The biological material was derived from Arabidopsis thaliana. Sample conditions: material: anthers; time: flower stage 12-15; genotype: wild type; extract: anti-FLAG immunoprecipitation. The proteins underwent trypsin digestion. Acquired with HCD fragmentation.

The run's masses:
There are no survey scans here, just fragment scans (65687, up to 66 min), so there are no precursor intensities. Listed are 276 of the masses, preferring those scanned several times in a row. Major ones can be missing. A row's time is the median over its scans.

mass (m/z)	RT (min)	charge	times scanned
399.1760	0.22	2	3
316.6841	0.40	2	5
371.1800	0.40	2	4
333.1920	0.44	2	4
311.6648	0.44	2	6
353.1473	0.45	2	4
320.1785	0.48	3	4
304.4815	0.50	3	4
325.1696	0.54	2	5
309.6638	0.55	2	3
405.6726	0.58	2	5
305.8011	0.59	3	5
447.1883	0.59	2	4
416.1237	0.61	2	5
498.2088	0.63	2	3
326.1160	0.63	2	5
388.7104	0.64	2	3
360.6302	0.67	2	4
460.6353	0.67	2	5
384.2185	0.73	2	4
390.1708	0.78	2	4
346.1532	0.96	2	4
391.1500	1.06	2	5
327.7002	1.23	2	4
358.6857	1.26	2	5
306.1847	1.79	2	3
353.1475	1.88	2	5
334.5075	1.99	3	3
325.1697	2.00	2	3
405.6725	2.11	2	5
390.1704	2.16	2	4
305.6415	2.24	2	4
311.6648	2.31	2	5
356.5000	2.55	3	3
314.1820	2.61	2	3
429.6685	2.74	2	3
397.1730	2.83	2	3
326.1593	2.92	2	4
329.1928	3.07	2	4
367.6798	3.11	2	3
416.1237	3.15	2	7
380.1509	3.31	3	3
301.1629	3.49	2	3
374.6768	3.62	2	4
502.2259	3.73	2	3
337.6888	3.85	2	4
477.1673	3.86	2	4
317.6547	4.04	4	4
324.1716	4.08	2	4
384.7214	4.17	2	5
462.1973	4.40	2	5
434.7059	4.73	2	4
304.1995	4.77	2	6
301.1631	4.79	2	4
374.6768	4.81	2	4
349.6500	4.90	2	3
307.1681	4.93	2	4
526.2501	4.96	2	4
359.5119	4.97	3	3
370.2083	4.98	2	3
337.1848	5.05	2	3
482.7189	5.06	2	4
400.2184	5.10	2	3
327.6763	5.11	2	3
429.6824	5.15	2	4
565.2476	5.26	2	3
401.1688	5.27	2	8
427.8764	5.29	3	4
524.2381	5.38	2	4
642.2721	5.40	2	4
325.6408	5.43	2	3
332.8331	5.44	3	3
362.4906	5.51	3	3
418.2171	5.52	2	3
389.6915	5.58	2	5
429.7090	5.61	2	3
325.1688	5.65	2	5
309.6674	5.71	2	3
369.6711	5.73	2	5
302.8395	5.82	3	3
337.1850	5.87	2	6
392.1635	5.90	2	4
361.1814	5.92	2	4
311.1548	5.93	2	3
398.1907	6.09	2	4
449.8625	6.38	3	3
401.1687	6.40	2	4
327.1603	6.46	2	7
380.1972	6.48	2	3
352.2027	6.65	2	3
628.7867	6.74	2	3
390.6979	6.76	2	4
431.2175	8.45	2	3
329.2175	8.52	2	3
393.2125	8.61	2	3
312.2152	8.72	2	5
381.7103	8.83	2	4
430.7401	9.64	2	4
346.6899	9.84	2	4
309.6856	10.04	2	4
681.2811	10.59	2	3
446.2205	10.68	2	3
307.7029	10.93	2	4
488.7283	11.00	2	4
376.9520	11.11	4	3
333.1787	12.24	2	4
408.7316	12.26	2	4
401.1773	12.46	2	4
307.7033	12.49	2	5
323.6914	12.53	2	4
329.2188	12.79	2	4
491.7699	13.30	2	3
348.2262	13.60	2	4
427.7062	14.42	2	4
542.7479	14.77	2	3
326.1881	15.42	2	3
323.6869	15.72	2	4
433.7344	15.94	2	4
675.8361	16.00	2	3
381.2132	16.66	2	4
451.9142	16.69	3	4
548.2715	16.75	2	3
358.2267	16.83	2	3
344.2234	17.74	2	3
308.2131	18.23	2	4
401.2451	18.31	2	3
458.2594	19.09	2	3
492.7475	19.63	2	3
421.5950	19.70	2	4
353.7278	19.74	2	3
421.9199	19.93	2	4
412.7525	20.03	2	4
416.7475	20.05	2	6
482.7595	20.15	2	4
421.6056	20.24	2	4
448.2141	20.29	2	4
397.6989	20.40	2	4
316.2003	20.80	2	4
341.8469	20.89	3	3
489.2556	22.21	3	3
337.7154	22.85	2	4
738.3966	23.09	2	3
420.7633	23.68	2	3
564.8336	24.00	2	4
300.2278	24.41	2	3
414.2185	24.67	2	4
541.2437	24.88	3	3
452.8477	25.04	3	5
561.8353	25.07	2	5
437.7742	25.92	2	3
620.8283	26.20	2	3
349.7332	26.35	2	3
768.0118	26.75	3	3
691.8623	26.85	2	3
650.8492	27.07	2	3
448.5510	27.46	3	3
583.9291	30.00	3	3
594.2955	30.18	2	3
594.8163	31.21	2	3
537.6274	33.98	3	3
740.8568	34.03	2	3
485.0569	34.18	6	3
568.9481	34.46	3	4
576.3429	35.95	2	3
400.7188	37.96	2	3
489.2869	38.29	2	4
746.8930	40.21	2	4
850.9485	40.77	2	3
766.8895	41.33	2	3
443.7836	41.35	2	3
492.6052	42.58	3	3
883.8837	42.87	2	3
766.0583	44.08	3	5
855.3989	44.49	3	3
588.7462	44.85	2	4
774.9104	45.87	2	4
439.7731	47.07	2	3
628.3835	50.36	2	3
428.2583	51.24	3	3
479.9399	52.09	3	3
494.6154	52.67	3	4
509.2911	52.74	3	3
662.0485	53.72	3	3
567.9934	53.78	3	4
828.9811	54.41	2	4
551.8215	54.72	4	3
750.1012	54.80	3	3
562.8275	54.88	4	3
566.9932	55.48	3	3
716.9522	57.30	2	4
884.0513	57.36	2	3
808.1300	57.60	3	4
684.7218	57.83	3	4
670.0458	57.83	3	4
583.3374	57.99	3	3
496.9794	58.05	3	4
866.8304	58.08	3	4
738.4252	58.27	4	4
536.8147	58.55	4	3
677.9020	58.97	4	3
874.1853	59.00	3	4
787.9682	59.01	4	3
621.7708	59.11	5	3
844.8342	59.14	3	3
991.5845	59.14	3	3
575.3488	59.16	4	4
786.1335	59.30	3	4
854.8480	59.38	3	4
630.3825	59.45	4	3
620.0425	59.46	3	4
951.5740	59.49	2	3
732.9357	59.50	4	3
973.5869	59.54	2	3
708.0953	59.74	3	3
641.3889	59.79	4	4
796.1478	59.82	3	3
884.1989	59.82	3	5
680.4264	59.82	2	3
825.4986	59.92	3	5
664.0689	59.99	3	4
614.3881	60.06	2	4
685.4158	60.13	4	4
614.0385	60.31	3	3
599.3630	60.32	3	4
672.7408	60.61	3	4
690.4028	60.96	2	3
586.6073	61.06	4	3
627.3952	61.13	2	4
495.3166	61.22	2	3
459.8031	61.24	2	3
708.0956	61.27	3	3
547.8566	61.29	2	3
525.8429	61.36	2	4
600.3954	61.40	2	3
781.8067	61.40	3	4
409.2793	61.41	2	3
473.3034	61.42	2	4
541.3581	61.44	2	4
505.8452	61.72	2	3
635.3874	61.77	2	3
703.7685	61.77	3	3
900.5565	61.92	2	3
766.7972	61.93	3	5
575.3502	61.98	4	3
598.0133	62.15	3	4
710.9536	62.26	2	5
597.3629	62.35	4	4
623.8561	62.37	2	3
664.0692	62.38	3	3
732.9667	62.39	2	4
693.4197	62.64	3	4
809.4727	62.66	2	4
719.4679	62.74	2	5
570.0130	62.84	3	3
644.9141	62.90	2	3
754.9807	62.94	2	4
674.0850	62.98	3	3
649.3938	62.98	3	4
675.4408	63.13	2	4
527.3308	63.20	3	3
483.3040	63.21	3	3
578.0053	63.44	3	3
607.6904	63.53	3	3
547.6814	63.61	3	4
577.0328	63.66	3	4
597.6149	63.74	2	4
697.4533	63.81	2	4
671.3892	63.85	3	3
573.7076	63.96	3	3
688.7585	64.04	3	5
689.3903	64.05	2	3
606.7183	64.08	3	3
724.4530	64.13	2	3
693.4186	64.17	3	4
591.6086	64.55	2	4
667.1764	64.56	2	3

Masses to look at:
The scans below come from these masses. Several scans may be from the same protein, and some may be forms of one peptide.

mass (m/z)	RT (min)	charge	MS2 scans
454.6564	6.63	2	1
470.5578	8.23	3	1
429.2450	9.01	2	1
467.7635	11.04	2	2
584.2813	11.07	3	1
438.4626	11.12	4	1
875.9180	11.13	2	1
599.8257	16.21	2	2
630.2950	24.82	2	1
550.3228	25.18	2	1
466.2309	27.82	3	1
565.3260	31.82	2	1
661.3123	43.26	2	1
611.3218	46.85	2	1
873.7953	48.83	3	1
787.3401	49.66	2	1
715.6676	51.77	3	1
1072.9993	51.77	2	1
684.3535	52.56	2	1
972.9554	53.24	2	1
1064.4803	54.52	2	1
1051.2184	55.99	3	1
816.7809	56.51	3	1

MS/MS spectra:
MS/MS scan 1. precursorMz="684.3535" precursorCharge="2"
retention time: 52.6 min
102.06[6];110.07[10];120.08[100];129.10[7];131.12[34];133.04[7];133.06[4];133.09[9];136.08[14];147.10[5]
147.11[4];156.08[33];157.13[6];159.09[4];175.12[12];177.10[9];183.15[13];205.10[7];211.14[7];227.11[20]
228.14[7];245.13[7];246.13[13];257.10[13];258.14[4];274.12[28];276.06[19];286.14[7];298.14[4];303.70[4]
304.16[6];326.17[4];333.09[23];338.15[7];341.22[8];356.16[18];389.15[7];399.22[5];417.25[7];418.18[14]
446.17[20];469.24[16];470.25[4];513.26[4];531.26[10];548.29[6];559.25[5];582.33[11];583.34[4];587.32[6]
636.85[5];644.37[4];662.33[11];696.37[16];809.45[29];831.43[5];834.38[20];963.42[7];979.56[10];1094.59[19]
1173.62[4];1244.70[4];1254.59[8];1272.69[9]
Matches: {"IC(cam)DGILNLLEAH": 0.99}
Peak identities: [(102.06, "immonium E"), (110.07, "immonium H"), (133.04, "immonium C(cam)"), (156.08, "y1"), (227.11, "y2"), (246.13, "a2"), (274.12, "b2"), (286.14, "internal-DGI"), (333.09, "internal-C(cam)DG"), (338.15, "y3-18"), (341.22, "internal-ILN"), (356.16, "y3"), (389.15, "b3"), (399.22, "internal-DGIL"), (418.18, "a4"), (446.17, "b4"), (469.24, "y4"), (559.25, "b5"), (582.33, "y5"), (696.37, "y6"), (809.45, "y7"), (979.56, "y9"), (1094.59, "y10")]

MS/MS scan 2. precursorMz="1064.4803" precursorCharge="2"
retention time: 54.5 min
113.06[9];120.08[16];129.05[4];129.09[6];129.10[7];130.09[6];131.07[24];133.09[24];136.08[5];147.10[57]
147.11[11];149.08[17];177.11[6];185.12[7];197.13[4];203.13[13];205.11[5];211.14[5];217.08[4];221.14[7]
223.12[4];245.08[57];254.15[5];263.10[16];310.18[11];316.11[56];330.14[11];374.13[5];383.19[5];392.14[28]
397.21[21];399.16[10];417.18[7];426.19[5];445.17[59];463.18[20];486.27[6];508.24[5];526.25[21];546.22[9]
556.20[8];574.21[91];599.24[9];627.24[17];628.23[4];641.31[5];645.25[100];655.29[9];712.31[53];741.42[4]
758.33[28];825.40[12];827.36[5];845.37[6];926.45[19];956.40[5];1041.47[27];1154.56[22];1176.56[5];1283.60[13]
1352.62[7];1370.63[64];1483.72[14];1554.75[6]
Matches: {"(pyro)-QAFDEAISELDTLGEESYK": 0.99}
Peak identities: [(120.08, "immonium F"), (129.10, "y1-18"), (130.09, "y1-17"), (136.08, "immonium Y"), (147.11, "y1"), (217.08, "internal-SE"), (245.08, "internal-DE"), (263.10, "internal-FD"), (310.18, "y2"), (316.11, "internal-DEA"), (330.14, "b3"), (374.13, "internal-FDE-18"), (392.14, "internal-FDE"), (397.21, "y3"), (417.18, "a4"), (445.17, "b4"), (463.18, "internal-AFDE"), (508.24, "y4-18"), (526.25, "y4"), (546.22, "a5"), (556.20, "b5-18"), (574.21, "b5"), (627.24, "b6-18"), (645.25, "b6"), (655.29, "y5"), (712.31, "y6"), (758.33, "b7"), (825.40, "y7"), (827.36, "b8-18"), (845.37, "b8"), (926.45, "y8"), (956.40, "b9-18"), (1041.47, "y9"), (1154.56, "y10"), (1283.60, "y11"), (1352.62, "y12-18"), (1370.63, "y12"), (1483.72, "y13"), (1554.75, "y14")]

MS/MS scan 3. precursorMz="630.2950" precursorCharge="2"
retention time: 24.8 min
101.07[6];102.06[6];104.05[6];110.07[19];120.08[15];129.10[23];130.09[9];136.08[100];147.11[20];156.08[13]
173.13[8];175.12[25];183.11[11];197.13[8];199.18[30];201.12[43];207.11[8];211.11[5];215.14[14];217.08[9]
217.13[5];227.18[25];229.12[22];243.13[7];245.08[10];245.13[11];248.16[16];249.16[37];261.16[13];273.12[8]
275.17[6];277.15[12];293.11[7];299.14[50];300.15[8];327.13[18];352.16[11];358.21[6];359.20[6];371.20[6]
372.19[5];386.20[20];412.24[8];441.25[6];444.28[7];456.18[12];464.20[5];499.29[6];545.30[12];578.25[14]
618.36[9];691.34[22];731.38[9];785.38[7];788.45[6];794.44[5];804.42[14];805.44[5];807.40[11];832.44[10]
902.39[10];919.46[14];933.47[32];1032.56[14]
Matches: {"YYEILNSSDR": 0.90}
Peak identities: [(102.06, "immonium E"), (136.08, "immonium Y"), (175.12, "y1"), (273.12, "y2-17"), (299.14, "a2"), (327.13, "b2"), (456.18, "b3"), (464.20, "y4"), (578.25, "y5"), (691.34, "y6"), (804.42, "y7"), (933.47, "y8")]

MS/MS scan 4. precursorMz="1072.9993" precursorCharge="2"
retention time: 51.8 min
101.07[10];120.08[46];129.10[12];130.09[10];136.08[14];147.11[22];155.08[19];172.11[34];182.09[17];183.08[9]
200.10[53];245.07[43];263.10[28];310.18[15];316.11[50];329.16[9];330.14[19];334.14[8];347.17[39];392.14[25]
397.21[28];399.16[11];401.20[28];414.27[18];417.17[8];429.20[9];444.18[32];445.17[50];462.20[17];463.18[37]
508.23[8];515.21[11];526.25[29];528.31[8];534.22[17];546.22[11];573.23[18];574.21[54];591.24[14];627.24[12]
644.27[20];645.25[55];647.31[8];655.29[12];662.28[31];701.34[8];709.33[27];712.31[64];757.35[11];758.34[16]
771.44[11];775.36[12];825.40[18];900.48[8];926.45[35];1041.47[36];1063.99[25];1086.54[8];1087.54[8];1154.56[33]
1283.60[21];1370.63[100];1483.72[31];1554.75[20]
Compared with scan 2, this peptide measures about 17.04 Da heavier. The peaks in common include that scan's y7, y8, y9, y10, y11, y12, y13 and y14. Shifted by that mass: that scan's b3 to 347.17, b4 to 462.20, b5 to 591.24, b6 to 662.28, b7 to 775.36.
Matches: {"QAFDEAISELDTLGEESYK": 0.99}
Peak identities: [(101.07, "a1"), (120.08, "immonium F"), (129.10, "y1-18"), (130.09, "y1-17"), (136.08, "immonium Y"), (147.11, "y1"), (172.11, "a2"), (182.09, "b2-18"), (183.08, "b2-17"), (200.10, "b2"), (245.07, "internal-DE"), (263.10, "internal-FD"), (310.18, "y2"), (316.11, "internal-DEA"), (329.16, "b3-18"), (330.14, "b3-17"), (334.14, "internal-AFD"), (347.17, "b3"), (392.14, "internal-FDE"), (397.21, "y3"), (401.20, "internal-EAIS"), (429.20, "internal-DEAI"), (444.18, "b4-18"), (445.17, "b4-17"), (462.20, "b4"), (463.18, "internal-AFDE"), (526.25, "y4"), (573.23, "b5-18"), (574.21, "b5-17"), (591.24, "b5"), (644.27, "b6-18"), (645.25, "b6-17"), (655.29, "y5"), (662.28, "b6"), (712.31, "y6"), (757.35, "b7-18"), (758.34, "b7-17"), (775.36, "b7"), (825.40, "y7"), (926.45, "y8"), (1041.47, "y9"), (1063.99, "parent-18^2"), (1154.56, "y10"), (1283.60, "y11"), (1370.63, "y12"), (1483.72, "y13"), (1554.75, "y14")]

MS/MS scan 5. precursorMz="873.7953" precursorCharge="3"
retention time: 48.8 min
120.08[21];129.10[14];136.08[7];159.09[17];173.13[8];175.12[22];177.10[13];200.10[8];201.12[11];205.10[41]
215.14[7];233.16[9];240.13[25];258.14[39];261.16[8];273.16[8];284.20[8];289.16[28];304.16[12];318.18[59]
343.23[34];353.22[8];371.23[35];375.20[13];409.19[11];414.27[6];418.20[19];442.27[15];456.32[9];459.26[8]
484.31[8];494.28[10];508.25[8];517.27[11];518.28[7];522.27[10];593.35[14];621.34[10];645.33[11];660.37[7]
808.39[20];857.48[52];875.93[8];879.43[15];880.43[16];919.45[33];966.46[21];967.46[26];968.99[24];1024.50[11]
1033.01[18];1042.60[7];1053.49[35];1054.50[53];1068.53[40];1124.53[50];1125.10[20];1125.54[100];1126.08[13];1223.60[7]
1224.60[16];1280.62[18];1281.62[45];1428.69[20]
Matches: {"LSGLLAQVSSEEDFTGKPGQSTVLR": 0.90}
Peak identities: [(120.08, "immonium F"), (173.13, "a2"), (175.12, "y1"), (201.12, "b2"), (240.13, "b3-18"), (258.14, "b3"), (284.20, "internal-GLL"), (343.23, "a4"), (353.22, "b4-18"), (371.23, "b4"), (456.32, "a5"), (484.31, "b5"), (857.48, "y8"), (875.93, "y16^2"), (919.45, "y17^2"), (968.99, "y18^2"), (1024.50, "y19-17^2"), (1033.01, "y19^2"), (1042.60, "y10"), (1068.53, "y20^2")]

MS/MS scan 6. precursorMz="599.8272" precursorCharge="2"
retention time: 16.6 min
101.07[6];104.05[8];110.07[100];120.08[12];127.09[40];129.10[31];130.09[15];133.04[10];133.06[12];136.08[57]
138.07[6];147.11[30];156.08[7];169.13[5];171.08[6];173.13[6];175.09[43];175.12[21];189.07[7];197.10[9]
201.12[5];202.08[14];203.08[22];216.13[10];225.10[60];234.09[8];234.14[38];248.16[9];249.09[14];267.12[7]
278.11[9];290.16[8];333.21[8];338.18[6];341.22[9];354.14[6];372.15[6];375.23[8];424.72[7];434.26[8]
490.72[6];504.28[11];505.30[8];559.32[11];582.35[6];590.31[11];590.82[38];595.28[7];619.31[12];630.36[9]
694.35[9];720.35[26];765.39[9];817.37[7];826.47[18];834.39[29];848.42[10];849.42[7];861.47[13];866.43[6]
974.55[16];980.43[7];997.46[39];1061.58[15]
Matches: {"HSLGEAVATVSK": 0.99}
Peak identities: [(110.07, "immonium H"), (129.10, "y1-18"), (130.09, "y1-17"), (147.11, "y1"), (173.13, "internal-SL-28"), (197.10, "a2"), (201.12, "internal-SL"), (216.13, "y2-18"), (225.10, "b2"), (234.14, "y2"), (333.21, "y3"), (338.18, "b3"), (424.72, "b9-18^2"), (434.26, "y4"), (505.30, "y5"), (590.82, "parent-18^2"), (595.28, "b6"), (694.35, "b7"), (765.39, "b8"), (848.42, "b9-18"), (861.47, "y9"), (866.43, "b9"), (974.55, "y10"), (1061.58, "y11")]

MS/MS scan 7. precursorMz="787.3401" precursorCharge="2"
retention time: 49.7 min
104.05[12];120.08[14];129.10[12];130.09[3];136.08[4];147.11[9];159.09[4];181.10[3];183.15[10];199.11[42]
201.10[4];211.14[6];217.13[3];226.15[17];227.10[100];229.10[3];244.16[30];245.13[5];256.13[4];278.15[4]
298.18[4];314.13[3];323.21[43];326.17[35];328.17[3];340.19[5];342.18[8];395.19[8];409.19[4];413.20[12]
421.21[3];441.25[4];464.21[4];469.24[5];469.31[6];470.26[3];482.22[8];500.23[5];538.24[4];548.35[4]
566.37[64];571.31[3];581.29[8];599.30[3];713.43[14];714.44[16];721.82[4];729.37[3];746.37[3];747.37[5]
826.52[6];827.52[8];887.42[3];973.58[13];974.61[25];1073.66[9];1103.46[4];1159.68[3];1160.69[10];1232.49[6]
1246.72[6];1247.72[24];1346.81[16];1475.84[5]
Matches: {"MPLEESYWEMMK": 0.90}
Peak identities: [(104.05, "immonium M"), (129.10, "y1-18"), (130.09, "y1-17"), (136.08, "immonium Y"), (147.11, "y1"), (159.09, "immonium W"), (201.10, "a2"), (229.10, "b2"), (278.15, "y2"), (342.18, "b3"), (409.19, "y3"), (538.24, "y4"), (721.82, "y11^2"), (1103.46, "y8"), (1232.49, "y9")]

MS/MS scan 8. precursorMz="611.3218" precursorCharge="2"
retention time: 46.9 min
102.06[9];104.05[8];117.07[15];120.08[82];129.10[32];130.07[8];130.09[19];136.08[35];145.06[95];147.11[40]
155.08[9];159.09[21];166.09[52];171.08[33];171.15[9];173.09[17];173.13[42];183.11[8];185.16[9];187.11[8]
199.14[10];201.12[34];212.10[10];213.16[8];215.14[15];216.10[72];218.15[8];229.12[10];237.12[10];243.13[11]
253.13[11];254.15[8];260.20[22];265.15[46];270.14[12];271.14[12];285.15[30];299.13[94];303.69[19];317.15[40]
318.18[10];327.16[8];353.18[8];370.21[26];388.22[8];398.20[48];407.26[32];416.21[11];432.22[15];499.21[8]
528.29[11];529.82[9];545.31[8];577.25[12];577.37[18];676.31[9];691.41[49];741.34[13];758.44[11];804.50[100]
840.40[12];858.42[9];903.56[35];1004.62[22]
Matches: {"EIVNSESVVVF": 0.70}
Peak identities: [(102.06, "a1"), (120.08, "immonium F"), (166.09, "y1"), (215.14, "a2"), (243.13, "b2"), (265.15, "y2"), (741.34, "b7-18"), (840.40, "b8-18"), (858.42, "b8")]

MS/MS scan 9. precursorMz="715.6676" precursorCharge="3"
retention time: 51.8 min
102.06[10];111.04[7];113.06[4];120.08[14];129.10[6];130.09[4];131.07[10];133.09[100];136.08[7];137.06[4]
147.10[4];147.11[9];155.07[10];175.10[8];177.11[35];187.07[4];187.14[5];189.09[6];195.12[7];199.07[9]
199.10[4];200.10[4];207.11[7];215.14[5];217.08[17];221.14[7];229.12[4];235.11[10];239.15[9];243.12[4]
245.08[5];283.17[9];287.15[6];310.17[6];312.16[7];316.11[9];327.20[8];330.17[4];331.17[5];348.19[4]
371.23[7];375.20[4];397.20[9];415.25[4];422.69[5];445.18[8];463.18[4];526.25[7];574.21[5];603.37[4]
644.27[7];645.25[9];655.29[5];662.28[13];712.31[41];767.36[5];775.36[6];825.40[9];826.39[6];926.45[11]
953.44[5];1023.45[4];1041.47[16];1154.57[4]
The same neutral mass as scan 4, at another charge and at about the same time. Shared peaks include that scan's y2, y3, y4, y5, y6, y7, y8 and y9.
Matches: {"QAFDEAISELDTLGEESYK": 0.99}
Peak identities: [(102.06, "immonium E"), (120.08, "immonium F"), (129.10, "y1-18"), (130.09, "y1-17"), (136.08, "immonium Y"), (147.11, "y1"), (200.10, "b2"), (310.17, "y2"), (316.11, "internal-DEA"), (397.20, "y3"), (463.18, "internal-AFDE"), (526.25, "y4"), (574.21, "b5-17"), (644.27, "b6-18"), (645.25, "b6-17"), (655.29, "y5"), (662.28, "b6"), (712.31, "y6"), (775.36, "b7"), (825.40, "y7"), (926.45, "y8"), (1041.47, "y9")]

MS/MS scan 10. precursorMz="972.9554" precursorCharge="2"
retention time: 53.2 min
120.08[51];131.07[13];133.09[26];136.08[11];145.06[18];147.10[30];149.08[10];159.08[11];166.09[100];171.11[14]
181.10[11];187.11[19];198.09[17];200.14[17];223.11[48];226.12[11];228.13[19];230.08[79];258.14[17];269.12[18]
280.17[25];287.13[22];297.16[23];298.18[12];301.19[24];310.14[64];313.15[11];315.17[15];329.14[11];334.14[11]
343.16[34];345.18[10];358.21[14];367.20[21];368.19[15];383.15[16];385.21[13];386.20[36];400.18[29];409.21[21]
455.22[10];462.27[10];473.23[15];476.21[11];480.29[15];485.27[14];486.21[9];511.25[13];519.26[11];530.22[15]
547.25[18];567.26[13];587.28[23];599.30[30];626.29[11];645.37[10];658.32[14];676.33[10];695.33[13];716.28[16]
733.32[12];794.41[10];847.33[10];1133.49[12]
Matches: {"DNLGFGEMSTVVGASAVSGF": 0.99}
Peak identities: [(120.08, "immonium F"), (145.06, "internal-SG"), (159.08, "internal-AS"), (166.09, "y1"), (171.11, "internal-LG"), (187.11, "internal-VS"), (200.14, "internal-NL-28"), (223.11, "y2"), (228.13, "internal-NL"), (230.08, "b2"), (258.14, "internal-SAV"), (287.13, "internal-GASA"), (310.14, "y3"), (315.17, "a3"), (334.14, "internal-FGE"), (343.16, "b3"), (345.18, "internal-SAVS"), (383.15, "b4-17"), (400.18, "b4"), (409.21, "y4"), (519.26, "a5"), (530.22, "b5-17"), (547.25, "b5"), (695.33, "y8"), (716.28, "b7-17"), (733.32, "b7"), (794.41, "y9"), (847.33, "b8-17"), (1133.49, "b11-18")]

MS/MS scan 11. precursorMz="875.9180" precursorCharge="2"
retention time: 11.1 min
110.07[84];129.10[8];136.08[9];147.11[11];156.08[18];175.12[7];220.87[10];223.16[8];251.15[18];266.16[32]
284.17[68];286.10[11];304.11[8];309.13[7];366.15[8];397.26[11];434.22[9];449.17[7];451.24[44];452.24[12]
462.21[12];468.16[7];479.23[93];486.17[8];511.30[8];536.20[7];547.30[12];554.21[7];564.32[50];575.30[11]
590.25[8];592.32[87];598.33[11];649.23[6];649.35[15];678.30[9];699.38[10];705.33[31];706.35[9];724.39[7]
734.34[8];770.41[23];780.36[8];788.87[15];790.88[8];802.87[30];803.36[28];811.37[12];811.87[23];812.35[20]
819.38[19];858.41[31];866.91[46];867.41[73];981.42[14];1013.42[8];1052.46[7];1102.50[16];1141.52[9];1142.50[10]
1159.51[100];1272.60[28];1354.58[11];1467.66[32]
Matches: {"IGGNHIGGC(cam)DATSNLHK": 0.99}
Peak identities: [(110.07, "immonium H"), (129.10, "y1-18"), (147.11, "y1"), (223.16, "internal-HI-28"), (251.15, "internal-HI"), (266.16, "y2-18"), (284.17, "y2"), (309.13, "internal-GNH"), (366.15, "internal-GGNH"), (397.26, "y3"), (434.22, "y8-18^2"), (451.24, "a5"), (462.21, "b5-17"), (479.23, "b5"), (511.30, "y4"), (564.32, "a6"), (575.30, "b6-17"), (592.32, "b6"), (598.33, "y5"), (649.35, "b7"), (699.38, "y6"), (705.33, "y13^2"), (706.35, "b8"), (734.34, "b15^2"), (770.41, "y7"), (790.88, "y15^2"), (802.87, "b16^2"), (819.38, "y16^2"), (866.91, "parent-18^2"), (867.41, "parent-17^2"), (981.42, "b10"), (1052.46, "b11"), (1102.50, "y10"), (1141.52, "y11-18"), (1142.50, "y11-17"), (1159.51, "y11"), (1272.60, "y12"), (1354.58, "b14"), (1467.66, "b15")]

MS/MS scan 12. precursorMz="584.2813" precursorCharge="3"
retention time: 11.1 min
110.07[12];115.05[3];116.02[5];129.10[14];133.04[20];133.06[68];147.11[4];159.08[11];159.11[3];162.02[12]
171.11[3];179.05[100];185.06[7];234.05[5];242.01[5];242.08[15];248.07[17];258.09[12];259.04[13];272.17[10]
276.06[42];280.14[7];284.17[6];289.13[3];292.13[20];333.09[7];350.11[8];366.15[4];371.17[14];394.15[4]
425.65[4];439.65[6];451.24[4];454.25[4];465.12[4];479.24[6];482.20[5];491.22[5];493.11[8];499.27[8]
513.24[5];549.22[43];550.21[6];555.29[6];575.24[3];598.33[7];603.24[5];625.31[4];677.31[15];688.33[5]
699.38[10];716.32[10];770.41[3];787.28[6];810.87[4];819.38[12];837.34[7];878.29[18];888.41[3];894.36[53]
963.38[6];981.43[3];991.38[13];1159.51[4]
Same neutral mass as scan 11, at another charge and at about the same time. The peaks in common include that scan's b10, y1, y2, y5, y6, y7, y11 and y16^2.
Matches: {"IGGNHIGGC(cam)DATSNLHK": 0.90}
Peak identities: [(110.07, "immonium H"), (129.10, "y1-18"), (133.04, "immonium C(cam)"), (147.11, "y1"), (171.11, "b2"), (284.17, "y2"), (451.24, "a5"), (479.24, "b5"), (491.22, "b10^2"), (598.33, "y5"), (699.38, "y6"), (770.41, "y7"), (810.87, "y16-17^2"), (819.38, "y16^2"), (981.43, "b10"), (1159.51, "y11")]

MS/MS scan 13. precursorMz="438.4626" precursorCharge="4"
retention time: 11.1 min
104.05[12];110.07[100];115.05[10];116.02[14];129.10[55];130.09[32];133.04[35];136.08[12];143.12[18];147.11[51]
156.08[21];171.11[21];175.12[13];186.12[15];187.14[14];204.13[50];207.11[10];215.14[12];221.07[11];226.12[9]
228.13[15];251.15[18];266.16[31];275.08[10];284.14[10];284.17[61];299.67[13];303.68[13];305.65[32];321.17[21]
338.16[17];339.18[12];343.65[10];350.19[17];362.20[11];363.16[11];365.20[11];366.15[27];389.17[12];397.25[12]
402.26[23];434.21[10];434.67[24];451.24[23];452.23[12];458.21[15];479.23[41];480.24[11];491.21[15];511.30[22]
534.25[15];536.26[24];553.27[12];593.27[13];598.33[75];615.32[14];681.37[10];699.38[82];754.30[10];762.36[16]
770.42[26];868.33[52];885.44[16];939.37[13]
The same neutral mass as scan 11, in a different charge state and at about the same time. Recurring here: scan 11's b5, y1, y2, y3, y4, y5, y6 and y7.
Matches: {"IGGNHIGGC(cam)DATSNLHK": 0.99}
Peak identities: [(110.07, "immonium H"), (115.05, "internal-GG"), (129.10, "y1-18"), (130.09, "y1-17"), (133.04, "immonium C(cam)"), (143.12, "a2"), (147.11, "y1"), (171.11, "b2"), (228.13, "b3"), (251.15, "internal-HI"), (266.16, "y2-18"), (275.08, "internal-GGC(cam)"), (284.17, "y2"), (299.67, "y5^2"), (350.19, "y6^2"), (365.20, "internal-NHI"), (397.25, "y3"), (434.21, "parent-17^4"), (451.24, "a5"), (452.23, "internal-SNLH"), (479.23, "b5"), (491.21, "b10^2"), (511.30, "y4"), (598.33, "y5"), (681.37, "y6-18"), (699.38, "y6"), (770.42, "y7"), (885.44, "y8")]

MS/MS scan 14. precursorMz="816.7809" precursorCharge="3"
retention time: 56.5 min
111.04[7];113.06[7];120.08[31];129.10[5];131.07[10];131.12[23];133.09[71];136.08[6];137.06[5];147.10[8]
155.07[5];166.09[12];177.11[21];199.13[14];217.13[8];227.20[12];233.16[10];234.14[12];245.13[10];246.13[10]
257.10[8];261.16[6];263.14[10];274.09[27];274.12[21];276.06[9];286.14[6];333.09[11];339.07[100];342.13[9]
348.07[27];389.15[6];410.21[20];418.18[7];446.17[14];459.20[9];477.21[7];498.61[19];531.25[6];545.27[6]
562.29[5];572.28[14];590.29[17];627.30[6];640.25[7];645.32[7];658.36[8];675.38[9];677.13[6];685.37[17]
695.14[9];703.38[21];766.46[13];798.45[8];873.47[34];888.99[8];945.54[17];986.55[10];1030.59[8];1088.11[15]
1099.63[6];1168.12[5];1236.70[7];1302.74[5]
Compared with scan 1, this peptide measures about 1080.63 Da heavier. Shared peaks include scan 1's b2, b3 and b4. Moved by the same mass: scan 1's y1 to 1236.70 (y12 here).
Matches: {"IC(cam)DGILNLLEAHLIPAASLAESK": 0.99}
Peak identities: [(129.10, "y1-18"), (234.14, "y2"), (246.13, "a2"), (274.12, "b2"), (389.15, "b3"), (418.18, "a4"), (446.17, "b4"), (873.47, "y9"), (888.99, "y17^2"), (945.54, "y18^2"), (986.55, "y10"), (1030.59, "y20^2"), (1088.11, "y21^2"), (1099.63, "y11"), (1168.12, "y22^2"), (1236.70, "y12")]

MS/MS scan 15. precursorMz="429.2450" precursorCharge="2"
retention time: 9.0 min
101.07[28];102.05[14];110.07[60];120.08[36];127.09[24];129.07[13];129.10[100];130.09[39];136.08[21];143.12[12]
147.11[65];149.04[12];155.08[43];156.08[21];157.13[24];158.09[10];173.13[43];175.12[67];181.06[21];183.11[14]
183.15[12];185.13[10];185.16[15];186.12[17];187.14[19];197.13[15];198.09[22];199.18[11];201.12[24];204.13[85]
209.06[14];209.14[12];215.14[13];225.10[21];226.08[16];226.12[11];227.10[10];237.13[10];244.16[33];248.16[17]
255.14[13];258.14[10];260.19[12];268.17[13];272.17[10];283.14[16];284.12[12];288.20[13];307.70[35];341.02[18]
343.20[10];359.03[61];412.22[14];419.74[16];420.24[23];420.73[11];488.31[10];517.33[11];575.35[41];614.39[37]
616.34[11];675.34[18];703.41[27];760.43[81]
Matches: {"PGQSTVLR": 0.99}
Peak identities: [(101.07, "immonium Q"), (127.09, "a2"), (155.08, "b2"), (158.09, "y1-17"), (175.12, "y1"), (255.14, "a3"), (283.14, "b3"), (288.20, "y2"), (343.20, "y6-18^2"), (420.24, "parent-18^2"), (420.73, "parent-17^2"), (488.31, "y4"), (575.35, "y5"), (703.41, "y6"), (760.43, "y7")]

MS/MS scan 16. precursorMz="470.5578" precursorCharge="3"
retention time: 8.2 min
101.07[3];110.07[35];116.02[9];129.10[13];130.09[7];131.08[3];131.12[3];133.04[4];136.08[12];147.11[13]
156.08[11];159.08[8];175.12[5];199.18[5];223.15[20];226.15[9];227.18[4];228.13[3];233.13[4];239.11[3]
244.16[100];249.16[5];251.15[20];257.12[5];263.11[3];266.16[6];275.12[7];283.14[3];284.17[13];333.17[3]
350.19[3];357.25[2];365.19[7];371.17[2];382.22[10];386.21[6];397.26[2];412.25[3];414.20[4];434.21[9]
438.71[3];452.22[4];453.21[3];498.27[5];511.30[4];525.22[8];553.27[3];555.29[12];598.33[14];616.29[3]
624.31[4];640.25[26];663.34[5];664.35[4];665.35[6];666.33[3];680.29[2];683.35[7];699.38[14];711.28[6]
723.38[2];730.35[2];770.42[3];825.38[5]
Compared with scan 13, the neutral mass is about 341.17 Da lighter. The peaks in common include scan 13's y1, y2, y3, y4, y5, y6, y6^2 and y7.
Matches: {"HIGGC(cam)DATSNLHK": 0.99}
Peak identities: [(110.07, "immonium H"), (129.10, "y1-18"), (130.09, "y1-17"), (133.04, "immonium C(cam)"), (147.11, "y1"), (223.15, "a2"), (228.13, "internal-IGG"), (251.15, "b2"), (263.11, "b5^2"), (266.16, "y2-18"), (284.17, "y2"), (350.19, "y6^2"), (365.19, "b4"), (397.26, "y3"), (511.30, "y4"), (525.22, "b5"), (598.33, "y5"), (640.25, "b6"), (699.38, "y6"), (711.28, "b7"), (770.42, "y7")]

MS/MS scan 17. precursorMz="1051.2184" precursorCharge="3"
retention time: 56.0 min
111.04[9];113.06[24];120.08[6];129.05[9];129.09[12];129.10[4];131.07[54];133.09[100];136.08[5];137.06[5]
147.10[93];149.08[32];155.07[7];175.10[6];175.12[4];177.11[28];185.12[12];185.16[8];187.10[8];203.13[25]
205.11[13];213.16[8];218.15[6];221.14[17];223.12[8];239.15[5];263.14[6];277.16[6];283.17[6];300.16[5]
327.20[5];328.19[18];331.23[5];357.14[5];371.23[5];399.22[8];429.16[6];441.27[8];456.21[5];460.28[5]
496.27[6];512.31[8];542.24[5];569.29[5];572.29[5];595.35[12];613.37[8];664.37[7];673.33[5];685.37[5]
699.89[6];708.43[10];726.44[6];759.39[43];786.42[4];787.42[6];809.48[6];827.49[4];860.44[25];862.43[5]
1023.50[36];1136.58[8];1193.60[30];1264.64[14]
Matches: {"IVDLATLTGAC(cam)VIALGTSMAGIYTPSDELAK": 0.99}
Peak identities: [(129.10, "y1-18"), (136.08, "immonium Y"), (185.16, "a2"), (213.16, "b2"), (218.15, "y2"), (300.16, "internal-DLA"), (328.19, "b3"), (331.23, "y3"), (399.22, "internal-VDLA"), (441.27, "b4"), (460.28, "y4"), (512.31, "b5"), (595.35, "b6-18"), (708.43, "b7-18"), (726.44, "b7"), (759.39, "y7"), (809.48, "b8-18"), (827.49, "b8"), (860.44, "y8"), (1023.50, "y9"), (1136.58, "y10"), (1193.60, "y11"), (1264.64, "y12")]

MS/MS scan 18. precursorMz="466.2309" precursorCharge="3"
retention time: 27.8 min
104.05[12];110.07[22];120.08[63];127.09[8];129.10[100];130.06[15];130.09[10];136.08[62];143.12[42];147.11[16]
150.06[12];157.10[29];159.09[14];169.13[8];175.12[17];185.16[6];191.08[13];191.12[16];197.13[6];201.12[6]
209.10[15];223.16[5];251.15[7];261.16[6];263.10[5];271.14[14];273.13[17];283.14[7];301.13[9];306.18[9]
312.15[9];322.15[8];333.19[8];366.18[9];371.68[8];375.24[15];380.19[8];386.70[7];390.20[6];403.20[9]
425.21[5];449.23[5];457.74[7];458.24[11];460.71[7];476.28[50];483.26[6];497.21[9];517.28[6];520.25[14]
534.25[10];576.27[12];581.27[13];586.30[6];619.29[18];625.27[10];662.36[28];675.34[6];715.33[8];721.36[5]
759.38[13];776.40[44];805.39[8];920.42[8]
Matches: {"HIDMAGPVWNEK": 0.90}
Peak identities: [(104.05, "immonium M"), (110.07, "immonium H"), (129.10, "y1-18"), (130.09, "y1-17"), (147.11, "y1"), (159.09, "immonium W"), (223.16, "a2"), (251.15, "b2"), (366.18, "b3"), (386.70, "y6^2"), (390.20, "y3"), (497.21, "b4"), (576.27, "y4"), (625.27, "b6"), (675.34, "y5")]

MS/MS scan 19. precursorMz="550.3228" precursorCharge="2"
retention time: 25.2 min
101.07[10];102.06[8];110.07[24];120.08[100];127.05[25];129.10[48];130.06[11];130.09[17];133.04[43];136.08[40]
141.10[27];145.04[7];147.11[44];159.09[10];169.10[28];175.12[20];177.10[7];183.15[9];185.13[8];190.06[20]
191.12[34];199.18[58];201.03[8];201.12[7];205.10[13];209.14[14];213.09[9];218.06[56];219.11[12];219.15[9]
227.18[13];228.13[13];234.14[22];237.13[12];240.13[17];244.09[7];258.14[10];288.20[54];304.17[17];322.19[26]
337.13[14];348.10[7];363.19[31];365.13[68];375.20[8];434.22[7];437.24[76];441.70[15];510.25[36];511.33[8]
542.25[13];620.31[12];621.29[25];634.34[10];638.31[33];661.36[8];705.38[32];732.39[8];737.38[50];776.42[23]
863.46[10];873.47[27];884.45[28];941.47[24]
Matches: {"LIPAASLAESK": 0.99}
Peak identities: [(102.06, "immonium E"), (129.10, "y1-18"), (130.09, "y1-17"), (147.11, "y1"), (199.18, "a2"), (227.18, "b2"), (234.14, "y2"), (240.13, "internal-PAA"), (363.19, "y3"), (434.22, "y4"), (437.24, "y9^2"), (634.34, "y6"), (705.38, "y7"), (776.42, "y8"), (873.47, "y9")]

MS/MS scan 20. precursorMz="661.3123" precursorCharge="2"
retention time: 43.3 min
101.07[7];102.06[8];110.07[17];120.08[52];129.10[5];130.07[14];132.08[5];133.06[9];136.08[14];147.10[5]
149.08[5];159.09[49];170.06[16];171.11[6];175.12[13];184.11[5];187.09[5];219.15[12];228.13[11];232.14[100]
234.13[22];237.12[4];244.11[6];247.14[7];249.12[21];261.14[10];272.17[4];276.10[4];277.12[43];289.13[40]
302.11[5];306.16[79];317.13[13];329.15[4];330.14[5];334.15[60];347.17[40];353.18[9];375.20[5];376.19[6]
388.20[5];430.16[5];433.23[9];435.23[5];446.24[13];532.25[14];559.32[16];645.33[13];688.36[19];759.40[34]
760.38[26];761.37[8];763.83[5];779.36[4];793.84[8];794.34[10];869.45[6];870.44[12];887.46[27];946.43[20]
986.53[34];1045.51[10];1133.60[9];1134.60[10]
Matches: {"FEVWDLGGQDR": 0.98}
Peak identities: [(101.07, "immonium Q"), (102.06, "immonium E"), (120.08, "immonium F"), (159.09, "immonium W"), (175.12, "y1"), (228.13, "internal-LGG"), (249.12, "a2"), (277.12, "b2"), (376.19, "b3"), (532.25, "y5"), (645.33, "y6"), (946.43, "y8"), (1045.51, "y9")]

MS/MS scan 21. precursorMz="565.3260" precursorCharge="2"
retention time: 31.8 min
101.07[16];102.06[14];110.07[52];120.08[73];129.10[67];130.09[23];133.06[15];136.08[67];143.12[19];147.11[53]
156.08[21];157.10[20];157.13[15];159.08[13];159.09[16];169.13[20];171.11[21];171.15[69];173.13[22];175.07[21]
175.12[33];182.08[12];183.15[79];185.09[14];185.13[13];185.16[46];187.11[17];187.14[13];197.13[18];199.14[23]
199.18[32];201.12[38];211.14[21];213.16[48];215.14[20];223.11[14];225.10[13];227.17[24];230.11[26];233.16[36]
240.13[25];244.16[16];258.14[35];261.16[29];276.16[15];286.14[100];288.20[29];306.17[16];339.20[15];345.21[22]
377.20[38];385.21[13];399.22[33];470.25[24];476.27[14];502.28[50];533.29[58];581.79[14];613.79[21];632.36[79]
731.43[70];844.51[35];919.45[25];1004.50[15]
Matches: {"GDILVVGVTEK": 0.99}
Peak identities: [(102.06, "immonium E"), (129.10, "y1-18"), (130.09, "y1-17"), (147.11, "y1"), (258.14, "a3"), (276.16, "y2"), (286.14, "b3"), (377.20, "y3"), (399.22, "b4"), (476.27, "y4"), (533.29, "y5"), (632.36, "y6"), (731.43, "y7"), (844.51, "y8")]

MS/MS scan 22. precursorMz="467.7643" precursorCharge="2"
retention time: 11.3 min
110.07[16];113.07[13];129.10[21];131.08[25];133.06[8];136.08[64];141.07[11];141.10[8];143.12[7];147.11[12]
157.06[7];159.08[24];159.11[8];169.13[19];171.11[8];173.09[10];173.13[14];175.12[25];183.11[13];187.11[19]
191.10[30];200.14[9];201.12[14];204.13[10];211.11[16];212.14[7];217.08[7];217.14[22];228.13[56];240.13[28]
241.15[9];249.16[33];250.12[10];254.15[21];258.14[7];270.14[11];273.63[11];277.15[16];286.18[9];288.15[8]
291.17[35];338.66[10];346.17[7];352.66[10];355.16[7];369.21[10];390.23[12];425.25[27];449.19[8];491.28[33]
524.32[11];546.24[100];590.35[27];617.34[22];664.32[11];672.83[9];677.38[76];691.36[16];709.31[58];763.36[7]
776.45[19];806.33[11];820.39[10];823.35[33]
Matches: {"VSASMRRK": 0.45}
Peak identities: [(129.10, "y1-18"), (147.11, "y1"), (159.11, "a2"), (187.11, "b2"), (240.13, "b3-18"), (258.14, "b3"), (590.35, "y4"), (677.38, "y5")]

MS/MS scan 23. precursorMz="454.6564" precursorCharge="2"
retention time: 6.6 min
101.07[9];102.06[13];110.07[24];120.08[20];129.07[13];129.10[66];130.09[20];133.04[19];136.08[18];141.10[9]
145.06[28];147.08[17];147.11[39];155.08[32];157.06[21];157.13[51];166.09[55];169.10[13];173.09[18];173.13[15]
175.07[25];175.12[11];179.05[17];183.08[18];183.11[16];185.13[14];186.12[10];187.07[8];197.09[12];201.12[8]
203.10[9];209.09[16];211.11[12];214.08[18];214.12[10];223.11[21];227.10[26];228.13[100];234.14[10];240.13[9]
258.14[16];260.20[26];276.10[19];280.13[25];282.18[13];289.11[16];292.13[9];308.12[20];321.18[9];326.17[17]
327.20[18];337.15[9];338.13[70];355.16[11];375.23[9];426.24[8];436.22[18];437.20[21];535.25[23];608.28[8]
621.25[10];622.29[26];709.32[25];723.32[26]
Matches: no confident match

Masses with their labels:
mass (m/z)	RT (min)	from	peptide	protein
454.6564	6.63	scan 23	unknown	-
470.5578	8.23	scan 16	HIGGC(cam)DATSNLHK	GRXC2
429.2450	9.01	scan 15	PGQSTVLR	LAP1 (or a close relative)
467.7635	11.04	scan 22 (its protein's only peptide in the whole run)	VSASMRRK (only a guess)	Cystic fibrosis transmembrane conductance regulator (A0A178W8X8), if the peptide is right (rests on one peptide)
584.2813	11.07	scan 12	IGGNHIGGC(cam)DATSNLHK	GRXC2
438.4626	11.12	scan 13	IGGNHIGGC(cam)DATSNLHK	GRXC2
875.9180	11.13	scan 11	IGGNHIGGC(cam)DATSNLHK	GRXC2
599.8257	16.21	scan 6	HSLGEAVATVSK	LAP1
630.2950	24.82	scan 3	YYEILNSSDR	GRF5
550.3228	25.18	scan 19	LIPAASLAESK	GRF5
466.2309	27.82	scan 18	HIDMAGPVWNEK	LAP1 (or a close relative)
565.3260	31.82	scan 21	GDILVVGVTEK	LAP1
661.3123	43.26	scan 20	FEVWDLGGQDR	ADP-ribosylation factor-like protein 5 (A0A5S9XEW8)
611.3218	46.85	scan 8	EIVNSESVVVF (uncertain)	GRXC2, if the peptide is right
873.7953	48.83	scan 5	LSGLLAQVSSEEDFTGKPGQSTVLR	LAP1
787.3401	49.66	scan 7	MPLEESYWEMMK	LAP1
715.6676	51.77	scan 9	QAFDEAISELDTLGEESYK	GRF5 (or a close relative)
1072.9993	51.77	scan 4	QAFDEAISELDTLGEESYK	GRF5 (or a close relative)
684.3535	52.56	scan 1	IC(cam)DGILNLLEAH	GRF5
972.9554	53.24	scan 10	DNLGFGEMSTVVGASAVSGF	DTC
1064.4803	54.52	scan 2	(pyro)-QAFDEAISELDTLGEESYK	GRF5 (or a close relative)
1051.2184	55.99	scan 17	IVDLATLTGAC(cam)VIALGTSMAGIYTPSDELAK	LAP1
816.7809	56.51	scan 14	IC(cam)DGILNLLEAHLIPAASLAESK	GRF5

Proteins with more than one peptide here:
- Scans 1, 2, 3, 4, 9, 14 and 19: 5 peptides of 14-3-3-like protein GF14 upsilon (GRF5, P42645). These scans cover residues 101-123, 186-195 and 202-220 of its 268 residues. 1 of the peptides could also come from a close relative.
- Scans 5, 6, 7, 15, 17, 18 and 21: 7 peptides of Leucine aminopeptidase 1 (LAP1, P30184). These scans cover residues 32-42, 64-88, 113-124, 395-425, 441-452 and 487-498 of its 520 residues. 2 of the peptides could also come from a close relative.
- Scans 11, 12, 13 and 16: 2 peptides of Glutaredoxin-C2 (GRXC2, Q9FNE2). These scans cover residues 72-88 of its 111 residues. Scan 8 may belong here too.